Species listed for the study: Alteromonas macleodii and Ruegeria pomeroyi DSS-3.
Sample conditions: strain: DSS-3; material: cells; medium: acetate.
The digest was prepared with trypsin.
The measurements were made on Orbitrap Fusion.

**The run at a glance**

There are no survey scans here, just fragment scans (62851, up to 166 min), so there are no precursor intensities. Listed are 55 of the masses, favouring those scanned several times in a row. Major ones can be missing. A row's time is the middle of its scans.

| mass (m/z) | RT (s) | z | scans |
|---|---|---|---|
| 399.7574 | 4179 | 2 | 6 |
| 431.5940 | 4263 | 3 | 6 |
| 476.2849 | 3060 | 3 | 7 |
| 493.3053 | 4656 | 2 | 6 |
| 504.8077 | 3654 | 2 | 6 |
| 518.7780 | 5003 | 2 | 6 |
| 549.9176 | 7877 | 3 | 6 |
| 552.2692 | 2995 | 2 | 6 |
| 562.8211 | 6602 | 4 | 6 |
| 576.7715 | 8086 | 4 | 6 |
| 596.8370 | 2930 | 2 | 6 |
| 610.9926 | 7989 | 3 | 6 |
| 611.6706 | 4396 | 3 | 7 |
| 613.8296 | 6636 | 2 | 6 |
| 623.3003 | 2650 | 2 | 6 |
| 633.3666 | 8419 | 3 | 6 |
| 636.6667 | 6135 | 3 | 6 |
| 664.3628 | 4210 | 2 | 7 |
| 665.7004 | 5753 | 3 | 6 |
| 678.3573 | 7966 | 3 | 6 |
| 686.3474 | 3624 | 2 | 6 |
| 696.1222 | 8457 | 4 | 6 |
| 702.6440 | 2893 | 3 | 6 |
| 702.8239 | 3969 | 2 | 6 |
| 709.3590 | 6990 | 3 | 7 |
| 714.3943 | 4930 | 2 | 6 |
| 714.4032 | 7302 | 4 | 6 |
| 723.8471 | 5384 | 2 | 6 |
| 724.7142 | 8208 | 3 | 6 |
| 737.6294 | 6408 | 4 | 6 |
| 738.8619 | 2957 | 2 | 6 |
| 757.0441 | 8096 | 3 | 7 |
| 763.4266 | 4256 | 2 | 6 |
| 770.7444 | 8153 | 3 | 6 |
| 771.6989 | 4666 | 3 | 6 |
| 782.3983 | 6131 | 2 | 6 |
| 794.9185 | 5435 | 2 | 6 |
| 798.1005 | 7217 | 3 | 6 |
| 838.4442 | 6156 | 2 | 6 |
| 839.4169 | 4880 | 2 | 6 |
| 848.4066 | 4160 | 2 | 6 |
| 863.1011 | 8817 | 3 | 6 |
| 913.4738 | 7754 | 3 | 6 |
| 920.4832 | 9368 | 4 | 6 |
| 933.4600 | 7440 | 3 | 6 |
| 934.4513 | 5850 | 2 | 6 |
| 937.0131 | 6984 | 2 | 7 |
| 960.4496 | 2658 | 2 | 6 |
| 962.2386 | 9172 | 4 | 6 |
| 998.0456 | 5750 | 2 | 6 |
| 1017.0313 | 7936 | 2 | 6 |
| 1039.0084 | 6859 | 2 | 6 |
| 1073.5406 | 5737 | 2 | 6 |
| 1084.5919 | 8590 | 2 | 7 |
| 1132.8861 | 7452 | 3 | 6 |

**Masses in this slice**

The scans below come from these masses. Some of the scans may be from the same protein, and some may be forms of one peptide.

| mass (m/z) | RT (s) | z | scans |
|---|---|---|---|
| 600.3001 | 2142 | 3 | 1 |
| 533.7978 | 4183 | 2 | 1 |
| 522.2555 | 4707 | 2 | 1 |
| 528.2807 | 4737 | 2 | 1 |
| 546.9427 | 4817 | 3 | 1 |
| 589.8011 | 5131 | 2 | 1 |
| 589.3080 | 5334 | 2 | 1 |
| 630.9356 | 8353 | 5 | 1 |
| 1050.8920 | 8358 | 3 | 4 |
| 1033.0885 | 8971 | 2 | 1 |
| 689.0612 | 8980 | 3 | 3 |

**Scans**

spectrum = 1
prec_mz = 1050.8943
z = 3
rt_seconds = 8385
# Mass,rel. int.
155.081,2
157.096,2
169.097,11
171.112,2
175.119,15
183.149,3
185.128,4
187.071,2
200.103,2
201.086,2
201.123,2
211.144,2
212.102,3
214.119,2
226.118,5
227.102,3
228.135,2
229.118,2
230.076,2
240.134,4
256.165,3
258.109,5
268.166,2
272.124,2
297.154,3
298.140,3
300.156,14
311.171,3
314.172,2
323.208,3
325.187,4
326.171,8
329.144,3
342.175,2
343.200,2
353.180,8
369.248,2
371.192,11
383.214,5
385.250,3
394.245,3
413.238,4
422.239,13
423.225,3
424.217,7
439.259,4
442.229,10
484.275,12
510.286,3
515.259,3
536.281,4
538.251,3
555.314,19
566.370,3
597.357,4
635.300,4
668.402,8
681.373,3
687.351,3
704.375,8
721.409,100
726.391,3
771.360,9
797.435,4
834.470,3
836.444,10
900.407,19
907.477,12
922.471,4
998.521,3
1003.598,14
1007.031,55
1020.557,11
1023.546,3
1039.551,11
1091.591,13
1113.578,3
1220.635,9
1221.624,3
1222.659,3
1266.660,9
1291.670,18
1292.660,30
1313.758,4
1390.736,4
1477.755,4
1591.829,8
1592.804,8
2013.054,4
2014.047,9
Interpreted peaks: int PG = 155.081 | int GV = 157.096 | int VA = 171.112 | y1 = 175.119 | int PI-CO = 183.149 | int LA = 185.128 | b2 = 187.071 | int AE = 201.086 | int DL-CO = 201.123 | int PI = 211.144 | int PGG = 212.102 | int GGV = 214.119 | int PQ = 226.118 | int IN = 228.135 | int DL = 229.118 | int LAA = 256.165 | int EQ = 258.109 | int GPI = 268.166 | int AEA = 272.124 | b3 = 300.156 | int GGVP = 311.171 | int ALE = 314.172 | int PIN = 325.187 | int QGGV = 342.175 | int LEQ-H2O = 353.180 | int LLAA = 369.248 | int LEQ = 371.192 | y3 = 383.214 | b4 = 413.238 | int PGGPI = 422.239 | int ALEQ = 442.229 | b5 = 484.275 | int PGGPIN = 536.281 | b6 = 555.314 | b7 = 668.402 | y13-NH3²⁺ = 687.351 | y6-NH3 = 704.375 | y6 = 721.409 | b8 = 797.435 | y7 = 836.444 | y8 = 907.477 | y20-NH3²⁺ = 998.521 | y20²⁺ = 1007.031 | y9 = 1020.557 | b11 = 1039.551 | y10 = 1091.591 | y23²⁺ = 1113.578 | y11 = 1220.635 | y12 = 1291.670 | b14 = 1292.660 | y13 = 1390.736 | y14 = 1477.755 | y15 = 1591.829 | y20 = 2013.054 | y20 iso1 = 2014.047
Proposed peptides:
#1 ADLLAALEQGGVPGGPINSVAEALADPQIAHR (90%)
From: CAIB/BAIF family protein (SPO0820, Q5LV82)

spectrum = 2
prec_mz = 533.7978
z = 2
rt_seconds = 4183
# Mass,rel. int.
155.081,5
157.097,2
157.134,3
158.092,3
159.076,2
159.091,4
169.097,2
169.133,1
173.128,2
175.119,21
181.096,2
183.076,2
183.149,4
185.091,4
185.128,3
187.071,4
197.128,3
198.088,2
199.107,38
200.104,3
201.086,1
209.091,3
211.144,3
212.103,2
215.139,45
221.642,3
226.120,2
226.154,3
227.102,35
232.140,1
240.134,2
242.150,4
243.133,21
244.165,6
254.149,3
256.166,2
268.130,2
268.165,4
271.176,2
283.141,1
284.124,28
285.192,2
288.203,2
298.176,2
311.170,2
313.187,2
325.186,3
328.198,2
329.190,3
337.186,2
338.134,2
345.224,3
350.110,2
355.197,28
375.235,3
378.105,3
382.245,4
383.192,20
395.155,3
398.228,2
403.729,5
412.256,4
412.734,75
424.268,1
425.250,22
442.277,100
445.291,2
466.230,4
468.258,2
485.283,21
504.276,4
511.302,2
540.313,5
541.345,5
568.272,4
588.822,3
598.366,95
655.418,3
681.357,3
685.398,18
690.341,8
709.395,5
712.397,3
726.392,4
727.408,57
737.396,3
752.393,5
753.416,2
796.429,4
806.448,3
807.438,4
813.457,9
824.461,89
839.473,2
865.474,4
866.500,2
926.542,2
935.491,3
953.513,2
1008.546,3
Interpreted peaks: int PG = 155.081 | int GV = 157.097 | y1-NH3 = 158.092 | int EG-CO = 159.076 | int VP-CO = 169.133 | y1 = 175.119 | int EG = 187.071 | int VP = 197.128 | int EP-CO = 199.107 | int EP-H2O = 209.091 | a2 = 215.139 | int EP = 227.102 | b2 = 243.133 | int GVP = 254.149 | int PGL = 268.165 | y5²⁺ = 271.176 | int PEG = 284.124 | y2 = 288.203 | int GVPG = 311.170 | y3-NH3 = 328.198 | y3 = 345.224 | int PEGV = 383.192 | y8-H2O²⁺ = 403.729 | y8²⁺ = 412.734 | y4-H2O = 424.268 | y4-NH3 = 425.250 | y4 = 442.277 | y5 = 541.345 | y6 = 598.366 | y7-H2O = 709.395 | y7 = 727.408 | y8-H2O = 806.448 | y8-NH3 = 807.438 | y8 = 824.461 | y9-H2O = 935.491 | y9 = 953.513
Proposed peptides:
#1 IEPEGVPGLR (99%)
From: CAIB/BAIF family protein (SPO0820, Q5LV82)
Looks chimeric with: TTLALYTER, 2+, precursor 534.29. Ions: y4 = 568.272 | y5 = 681.357 | y6 = 752.393 | y7 = 865.474

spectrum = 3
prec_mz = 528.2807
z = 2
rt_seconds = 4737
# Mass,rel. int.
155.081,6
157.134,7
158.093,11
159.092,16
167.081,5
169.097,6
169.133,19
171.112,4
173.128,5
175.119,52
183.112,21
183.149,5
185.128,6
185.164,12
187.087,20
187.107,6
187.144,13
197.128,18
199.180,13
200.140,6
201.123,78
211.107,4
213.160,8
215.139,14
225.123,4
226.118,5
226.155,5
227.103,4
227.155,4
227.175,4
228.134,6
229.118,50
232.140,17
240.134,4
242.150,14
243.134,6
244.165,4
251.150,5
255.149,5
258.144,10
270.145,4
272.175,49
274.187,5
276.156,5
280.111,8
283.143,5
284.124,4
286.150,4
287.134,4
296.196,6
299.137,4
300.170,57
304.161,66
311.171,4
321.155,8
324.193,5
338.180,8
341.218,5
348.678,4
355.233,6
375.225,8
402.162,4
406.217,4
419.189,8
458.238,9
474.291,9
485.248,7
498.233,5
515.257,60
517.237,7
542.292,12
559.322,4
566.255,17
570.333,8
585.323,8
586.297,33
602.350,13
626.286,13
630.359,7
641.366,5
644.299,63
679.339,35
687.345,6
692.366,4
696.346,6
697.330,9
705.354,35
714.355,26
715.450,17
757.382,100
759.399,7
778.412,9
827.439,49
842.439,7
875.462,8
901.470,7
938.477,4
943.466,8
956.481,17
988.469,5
Interpreted peaks: y1-NH3 = 158.093 | y1 = 175.119 | a2 = 201.123 | b2-H2O = 211.107 | b2 = 229.118 | y2-NH3 = 321.155 | b3-H2O = 324.193 | y2 = 338.180 | y5-H2O²⁺ = 348.678 | y3 = 485.248 | y4 = 586.297 | y5-H2O = 696.346 | y5-NH3 = 697.330 | y5 = 714.355 | y6 = 827.439 | y7-H2O = 938.477 | y7 = 956.481
Proposed peptides:
#1 VELQTFYR (99%)
From: DUF3445 domain-containing protein (SPO1582, Q5LT32)
Looks chimeric with: KPATGSYPVLFDER, 3+, precursor 527.28. Ions: b2 = 226.155 | y2 = 304.161 | y3 = 419.189 | b6 = 542.292 | y4 = 566.255 | y5 = 679.339 | b7 = 705.354 | y6 = 778.412 | y7 = 875.462 | b9 = 901.470

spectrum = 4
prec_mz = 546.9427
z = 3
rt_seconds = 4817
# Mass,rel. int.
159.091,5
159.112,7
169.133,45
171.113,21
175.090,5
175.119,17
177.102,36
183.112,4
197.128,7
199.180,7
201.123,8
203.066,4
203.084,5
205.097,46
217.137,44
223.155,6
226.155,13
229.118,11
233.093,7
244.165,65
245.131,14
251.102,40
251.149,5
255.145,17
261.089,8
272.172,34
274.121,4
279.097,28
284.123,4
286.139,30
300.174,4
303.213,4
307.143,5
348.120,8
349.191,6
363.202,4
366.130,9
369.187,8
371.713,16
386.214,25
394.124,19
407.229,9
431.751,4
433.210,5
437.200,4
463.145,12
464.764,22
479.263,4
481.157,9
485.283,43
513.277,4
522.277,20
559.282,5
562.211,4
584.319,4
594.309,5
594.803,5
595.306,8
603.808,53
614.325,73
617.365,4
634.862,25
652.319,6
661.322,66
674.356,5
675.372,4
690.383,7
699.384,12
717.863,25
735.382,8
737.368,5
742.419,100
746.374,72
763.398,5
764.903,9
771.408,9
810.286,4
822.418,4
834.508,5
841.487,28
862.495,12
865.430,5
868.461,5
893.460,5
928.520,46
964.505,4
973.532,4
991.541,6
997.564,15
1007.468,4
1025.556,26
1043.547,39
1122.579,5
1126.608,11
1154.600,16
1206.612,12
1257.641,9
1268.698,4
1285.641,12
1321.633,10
Interpreted peaks: int GL = 171.113 | y1 = 175.119 | a2 = 177.102 | int LD-CO = 201.123 | int DS = 203.066 | b2 = 205.097 | int LD = 229.118 | int DY-CO = 251.102 | y2-NH3 = 255.145 | y2 = 272.172 | int DY = 279.097 | int GLD = 286.139 | b3-H2O = 300.174 | int YDS-H2O = 348.120 | y6-NH3²⁺ = 363.202 | int YDS = 366.130 | y3-NH3 = 369.187 | y6²⁺ = 371.713 | y3 = 386.214 | int DYD = 394.124 | b4 = 433.210 | y8²⁺ = 464.764 | int DYDS = 481.157 | y4 = 485.283 | y9-H2O²⁺ = 513.277 | y9²⁺ = 522.277 | y10-H2O²⁺ = 594.803 | y10-H2O²⁺ iso1 = 595.306 | y10²⁺ = 603.808 | y5 = 614.325 | y11-H2O²⁺ = 652.319 | y11²⁺ = 661.322 | y12²⁺ = 717.863 | y13-H2O²⁺ = 737.368 | y6 = 742.419 | y13²⁺ = 746.374 | y7 = 841.487 | y8 = 928.520 | y9 = 1043.547 | y10 = 1206.612 | y11 = 1321.633
Proposed peptides:
#1 FGLDYDSVKEVNPR (99%)
From: CAIB/BAIF family protein (SPO0820, Q5LV82)

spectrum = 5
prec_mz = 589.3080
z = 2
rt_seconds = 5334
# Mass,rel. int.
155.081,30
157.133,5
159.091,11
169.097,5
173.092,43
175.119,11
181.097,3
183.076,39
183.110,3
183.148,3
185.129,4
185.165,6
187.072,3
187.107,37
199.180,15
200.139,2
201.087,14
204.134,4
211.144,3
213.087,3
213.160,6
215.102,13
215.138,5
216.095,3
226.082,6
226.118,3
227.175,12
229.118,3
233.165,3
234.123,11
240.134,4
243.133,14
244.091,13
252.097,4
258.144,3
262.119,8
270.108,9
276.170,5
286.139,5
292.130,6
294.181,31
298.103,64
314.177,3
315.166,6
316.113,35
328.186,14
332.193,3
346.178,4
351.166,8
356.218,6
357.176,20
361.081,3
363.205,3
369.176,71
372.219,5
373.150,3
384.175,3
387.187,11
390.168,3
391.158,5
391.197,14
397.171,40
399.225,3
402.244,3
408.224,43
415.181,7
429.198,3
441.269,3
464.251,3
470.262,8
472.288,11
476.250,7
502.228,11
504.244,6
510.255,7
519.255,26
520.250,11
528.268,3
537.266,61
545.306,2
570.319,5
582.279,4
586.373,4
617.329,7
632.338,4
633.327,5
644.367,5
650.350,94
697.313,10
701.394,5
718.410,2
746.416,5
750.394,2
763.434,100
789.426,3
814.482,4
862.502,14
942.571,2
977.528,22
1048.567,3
Interpreted peaks: a2 = 173.092 | b2-H2O = 183.076 | int VL-CO = 185.165 | int AD = 187.072 | int DV-CO = 187.107 | int LI-CO = 199.180 | b2 = 201.087 | int VL = 213.160 | int DV = 215.102 | int IE-CO = 215.138 | int EN-H2O = 226.082 | int LI = 227.175 | int NF-CO = 234.123 | int IE = 243.133 | int EN = 244.091 | int NF = 262.119 | y2-H2O = 276.170 | int ADV = 286.139 | y2 = 294.181 | b3-H2O = 298.103 | b3 = 316.113 | int DVL = 328.186 | int LIE = 356.218 | int IEN = 357.176 | int ENF-H2O = 373.150 | a4 = 387.187 | int ENF = 391.158 | y3-NH3 = 391.197 | b4-H2O = 397.171 | int ADVL = 399.225 | y3 = 408.224 | b4 = 415.181 | int DVLI = 441.269 | int LIEN = 470.262 | int IENF = 504.244 | b5-H2O = 510.255 | y4-H2O = 519.255 | b5 = 528.268 | y4 = 537.266 | y5-H2O = 632.338 | y5-NH3 = 633.327 | y5 = 650.350 | y6 = 763.434 | y7 = 862.502 | y8 = 977.528 | y9 = 1048.567
Proposed peptides:
#1 EADVLIENFK (99%)
From: CAIB/BAIF family protein (SPO0820, Q5LV82)
Looks chimeric with: MGWTSQEKLDAIVQR, 3+, precursor 587.97. Ions: y1 = 175.119 | y3 = 402.244 | y6 = 701.394 | y7 = 814.482 | y8 = 942.571

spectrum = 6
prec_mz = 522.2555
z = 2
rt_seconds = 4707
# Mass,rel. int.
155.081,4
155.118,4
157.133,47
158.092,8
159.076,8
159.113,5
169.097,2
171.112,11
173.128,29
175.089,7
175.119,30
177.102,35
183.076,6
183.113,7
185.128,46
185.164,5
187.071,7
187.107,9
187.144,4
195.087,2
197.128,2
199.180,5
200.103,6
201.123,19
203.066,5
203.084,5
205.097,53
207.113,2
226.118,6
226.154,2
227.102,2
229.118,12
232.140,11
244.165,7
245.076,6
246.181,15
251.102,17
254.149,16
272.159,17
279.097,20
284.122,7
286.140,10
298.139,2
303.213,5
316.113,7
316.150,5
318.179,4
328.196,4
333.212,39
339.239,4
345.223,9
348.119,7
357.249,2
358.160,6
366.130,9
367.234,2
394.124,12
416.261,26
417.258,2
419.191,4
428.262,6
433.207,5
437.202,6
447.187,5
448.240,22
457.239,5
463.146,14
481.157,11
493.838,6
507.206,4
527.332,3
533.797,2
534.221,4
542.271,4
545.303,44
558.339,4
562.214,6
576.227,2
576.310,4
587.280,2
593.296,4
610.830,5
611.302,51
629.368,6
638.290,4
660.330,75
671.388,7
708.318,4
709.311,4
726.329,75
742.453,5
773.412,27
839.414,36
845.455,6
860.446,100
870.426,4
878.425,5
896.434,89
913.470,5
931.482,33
Against scan 4, this peptide measures about 595.31 Da lighter. Shared peaks include that scan's b2 and b4. Shifted by that mass: scan 4's y7 to 246.181 (y2 here), y8 to 333.212 (y3 here), y9 to 448.240 (y4 here), y10 to 611.302 (y5 here), y11 to 726.329 (y6 here).
Interpreted peaks: a2 = 177.102 | b2 = 205.097 | y2 = 246.181 | int GLD = 286.140 | b3 = 318.179 | y3 = 333.212 | int YDS-H2O = 348.119 | int YDS = 366.130 | int DYD = 394.124 | b4 = 433.207 | y4 = 448.240 | int DYDS = 481.157 | int LDYD = 507.206 | y5-H2O = 593.296 | y5 = 611.302 | y6-H2O = 708.318 | y6 = 726.329 | y7 = 839.414 | y8-H2O = 878.425 | y8 = 896.434
Proposed peptides:
#1 FGLDYDSVK (99%)
From: CAIB/BAIF family protein (SPO0820, Q5LV82)
Looks chimeric with: LASLDEALGR, 2+, precursor 522.79. Ions: y1 = 175.119 | b2 = 185.128 | y2 = 232.140 | b3 = 272.159 | y3 = 345.223 | y4 = 416.261 | y5 = 545.303 | y6 = 660.330 | y7 = 773.412 | y8 = 860.446 | y9 = 931.482

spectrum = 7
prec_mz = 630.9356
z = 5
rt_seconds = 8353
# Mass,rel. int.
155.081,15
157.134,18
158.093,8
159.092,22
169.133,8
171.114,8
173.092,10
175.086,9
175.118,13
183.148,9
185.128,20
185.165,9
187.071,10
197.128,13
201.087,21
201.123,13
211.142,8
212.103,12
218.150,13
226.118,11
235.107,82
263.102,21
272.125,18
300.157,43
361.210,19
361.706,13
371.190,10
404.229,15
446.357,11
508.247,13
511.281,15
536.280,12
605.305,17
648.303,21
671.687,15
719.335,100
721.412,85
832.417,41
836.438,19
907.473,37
The same neutral mass as scan 1, at another charge. Recurring here: scan 1's b2, b3, y1, y6, y7 and y8.
Interpreted peaks: y1-NH3 = 158.093 | y1 = 175.118 | b2 = 187.071 | int PGG = 212.103 | int AEA = 272.125 | b3 = 300.157 | y6²⁺ = 361.210 | int LEQ = 371.190 | int PGGPIN = 536.280 | y20³⁺ = 671.687 | y6 = 721.412 | y7 = 836.438 | y8 = 907.473
Proposed peptides:
#1 ADLLAALEQGGVPGGPINSVAEALADPQIAHR (60%)
From: CAIB/BAIF family protein (SPO0820, Q5LV82), if the peptide is right

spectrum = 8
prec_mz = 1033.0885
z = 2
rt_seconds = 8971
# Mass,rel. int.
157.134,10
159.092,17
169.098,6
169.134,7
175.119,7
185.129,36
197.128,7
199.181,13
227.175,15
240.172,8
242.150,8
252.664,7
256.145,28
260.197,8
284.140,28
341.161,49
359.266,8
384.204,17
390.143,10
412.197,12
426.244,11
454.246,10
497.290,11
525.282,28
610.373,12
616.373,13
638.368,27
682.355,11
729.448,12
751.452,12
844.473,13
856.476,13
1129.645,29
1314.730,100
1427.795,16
Interpreted peaks: int LA-CO = 157.134 | immonium W = 159.092 | int LA = 185.129 | a2 = 199.181 | b2 = 227.175 | int LAG = 242.150 | int PW-CO = 256.145 | y2 = 260.197 | int PW = 284.140 | int GPW = 341.161 | y3 = 359.266 | int AGPW = 412.197 | int GPWI = 454.246 | a6 = 610.373 | y6 = 616.373 | b6 = 638.368 | y7 = 729.448 | b7 = 751.452 | y8 = 844.473 | y11 = 1129.645 | y13 = 1314.730 | y14 = 1427.795
Proposed peptides:
#1 ILAGPWIGQTLADLGAEVLK (90%)
From: CAIB/BAIF family protein (SPO0820, Q5LV82)

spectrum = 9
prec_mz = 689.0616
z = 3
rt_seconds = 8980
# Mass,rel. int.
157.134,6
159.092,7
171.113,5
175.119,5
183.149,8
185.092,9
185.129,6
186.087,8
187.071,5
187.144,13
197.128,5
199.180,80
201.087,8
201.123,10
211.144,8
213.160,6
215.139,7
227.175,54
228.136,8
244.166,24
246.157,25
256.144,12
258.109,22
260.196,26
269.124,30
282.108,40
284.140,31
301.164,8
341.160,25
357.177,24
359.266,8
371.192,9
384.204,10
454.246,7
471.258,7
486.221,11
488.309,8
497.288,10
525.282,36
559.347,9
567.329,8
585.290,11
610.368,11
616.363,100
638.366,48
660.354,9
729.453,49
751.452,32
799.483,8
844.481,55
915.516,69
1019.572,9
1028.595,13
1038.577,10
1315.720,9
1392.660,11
The same neutral mass as scan 8, in a different charge state and at about the same time. Shared peaks include that scan's b2, b6, b7, y2, y3, y6, y7 and y8.
Interpreted peaks: int LA-CO = 157.134 | immonium W = 159.092 | int IG = 171.113 | int LA = 185.129 | int GQ = 186.087 | int AD = 187.071 | int TL-CO = 187.144 | int TL-H2O = 197.128 | a2 = 199.180 | int AE = 201.087 | int VL = 213.160 | int TL = 215.139 | b2 = 227.175 | int PW-CO = 256.144 | int GAE = 258.109 | y2 = 260.196 | int PW = 284.140 | int GPW = 341.160 | int ADLG = 357.177 | y3 = 359.266 | int LGAE = 371.192 | int GPWI = 454.246 | y4 = 488.309 | y5 = 559.347 | a6 = 610.368 | y6 = 616.363 | b6 = 638.366 | y7 = 729.453 | b7 = 751.452 | y8 = 844.481 | y9 = 915.516 | b10-H2O = 1019.572 | y10 = 1028.595
Proposed peptides:
#1 ILAGPWIGQTLADLGAEVLK (99%)
From: CAIB/BAIF family protein (SPO0820, Q5LV82)

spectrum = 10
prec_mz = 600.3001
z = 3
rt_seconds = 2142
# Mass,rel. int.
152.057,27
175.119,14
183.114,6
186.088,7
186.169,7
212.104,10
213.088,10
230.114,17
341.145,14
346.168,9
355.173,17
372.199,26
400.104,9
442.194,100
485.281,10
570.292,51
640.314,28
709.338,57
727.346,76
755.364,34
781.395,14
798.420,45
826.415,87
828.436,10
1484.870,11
Interpreted peaks: none made
Proposed peptides: no peptide assigned

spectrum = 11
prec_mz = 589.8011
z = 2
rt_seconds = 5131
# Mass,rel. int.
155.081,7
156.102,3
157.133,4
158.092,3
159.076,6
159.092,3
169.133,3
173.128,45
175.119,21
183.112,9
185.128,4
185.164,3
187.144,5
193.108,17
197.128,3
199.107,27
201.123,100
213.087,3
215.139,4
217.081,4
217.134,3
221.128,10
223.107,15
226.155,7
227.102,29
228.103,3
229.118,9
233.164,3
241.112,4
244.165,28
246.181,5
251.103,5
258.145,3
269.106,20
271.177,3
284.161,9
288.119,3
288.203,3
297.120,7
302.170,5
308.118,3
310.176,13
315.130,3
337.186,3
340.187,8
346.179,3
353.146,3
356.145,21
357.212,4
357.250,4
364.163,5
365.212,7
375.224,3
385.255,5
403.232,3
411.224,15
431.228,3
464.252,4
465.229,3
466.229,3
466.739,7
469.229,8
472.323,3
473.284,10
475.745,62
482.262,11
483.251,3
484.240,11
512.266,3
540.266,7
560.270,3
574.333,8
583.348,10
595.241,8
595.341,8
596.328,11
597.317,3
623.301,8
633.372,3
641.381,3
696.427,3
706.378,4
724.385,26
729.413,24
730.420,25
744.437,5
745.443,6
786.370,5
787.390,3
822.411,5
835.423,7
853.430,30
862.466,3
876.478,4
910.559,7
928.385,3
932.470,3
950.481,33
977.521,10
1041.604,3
Interpreted peaks: a2 = 201.123 | b2 = 229.118 | y2 = 310.176 | int LPE = 340.187 | int PEE = 356.145 | y3 = 411.224 | y4-H2O = 464.252 | y8-H2O²⁺ = 466.739 | int LPEE = 469.229 | y8²⁺ = 475.745 | y4 = 482.262 | int PEELA = 540.266 | y5 = 595.341 | y6-H2O = 706.378 | y6 = 724.385 | y7-H2O = 835.423 | y7 = 853.430 | y8-H2O = 932.470 | y8 = 950.481
Proposed peptides:
#1 DLPEELATYK (99%)
From: DUF3445 domain-containing protein (SPO1582, Q5LT32)
Looks chimeric with: HMTILPELPK, 2+, precursor 589.83. Ions: y2 = 244.165 | b2 = 269.106 | y3 = 357.250 | y5 = 583.348 | y6 = 696.427 | y8 = 910.559 | y9 = 1041.604

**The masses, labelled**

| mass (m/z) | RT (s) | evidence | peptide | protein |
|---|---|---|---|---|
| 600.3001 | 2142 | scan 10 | unknown | - |
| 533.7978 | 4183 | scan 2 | IEPEGVPGLR | CAIB/BAIF family protein (Q5LV82) |
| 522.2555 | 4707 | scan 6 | FGLDYDSVK | CAIB/BAIF family protein (Q5LV82) |
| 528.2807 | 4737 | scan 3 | VELQTFYR | DUF3445 domain-containing protein (Q5LT32) |
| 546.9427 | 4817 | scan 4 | FGLDYDSVKEVNPR | CAIB/BAIF family protein (Q5LV82) |
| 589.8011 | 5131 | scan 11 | DLPEELATYK | DUF3445 domain-containing protein (Q5LT32) |
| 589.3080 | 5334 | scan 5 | EADVLIENFK | CAIB/BAIF family protein (Q5LV82) |
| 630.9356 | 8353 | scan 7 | ADLLAALEQGGVPGGPINSVAEALADPQIAHR (uncertain) | CAIB/BAIF family protein (Q5LV82), if the peptide is right |
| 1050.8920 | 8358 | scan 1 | ADLLAALEQGGVPGGPINSVAEALADPQIAHR | CAIB/BAIF family protein (Q5LV82) |
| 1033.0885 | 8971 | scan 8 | ILAGPWIGQTLADLGAEVLK | CAIB/BAIF family protein (Q5LV82) |
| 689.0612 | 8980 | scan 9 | ILAGPWIGQTLADLGAEVLK | CAIB/BAIF family protein (Q5LV82) |

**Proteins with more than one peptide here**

- Scans 1, 2, 4, 5, 6, 8 and 9: 6 peptides of CAIB/BAIF family protein (SPO0820, Q5LV82). These scans cover residues 16-35, 92-101, 108-121, 303-334 and 338-347 of its 370 residues. Scan 7 may belong here too.
- Scans 3 and 11: 2 peptides of DUF3445 domain-containing protein (SPO1582, Q5LT32). These scans cover residues 264-271 and 308-317 of its 355 residues.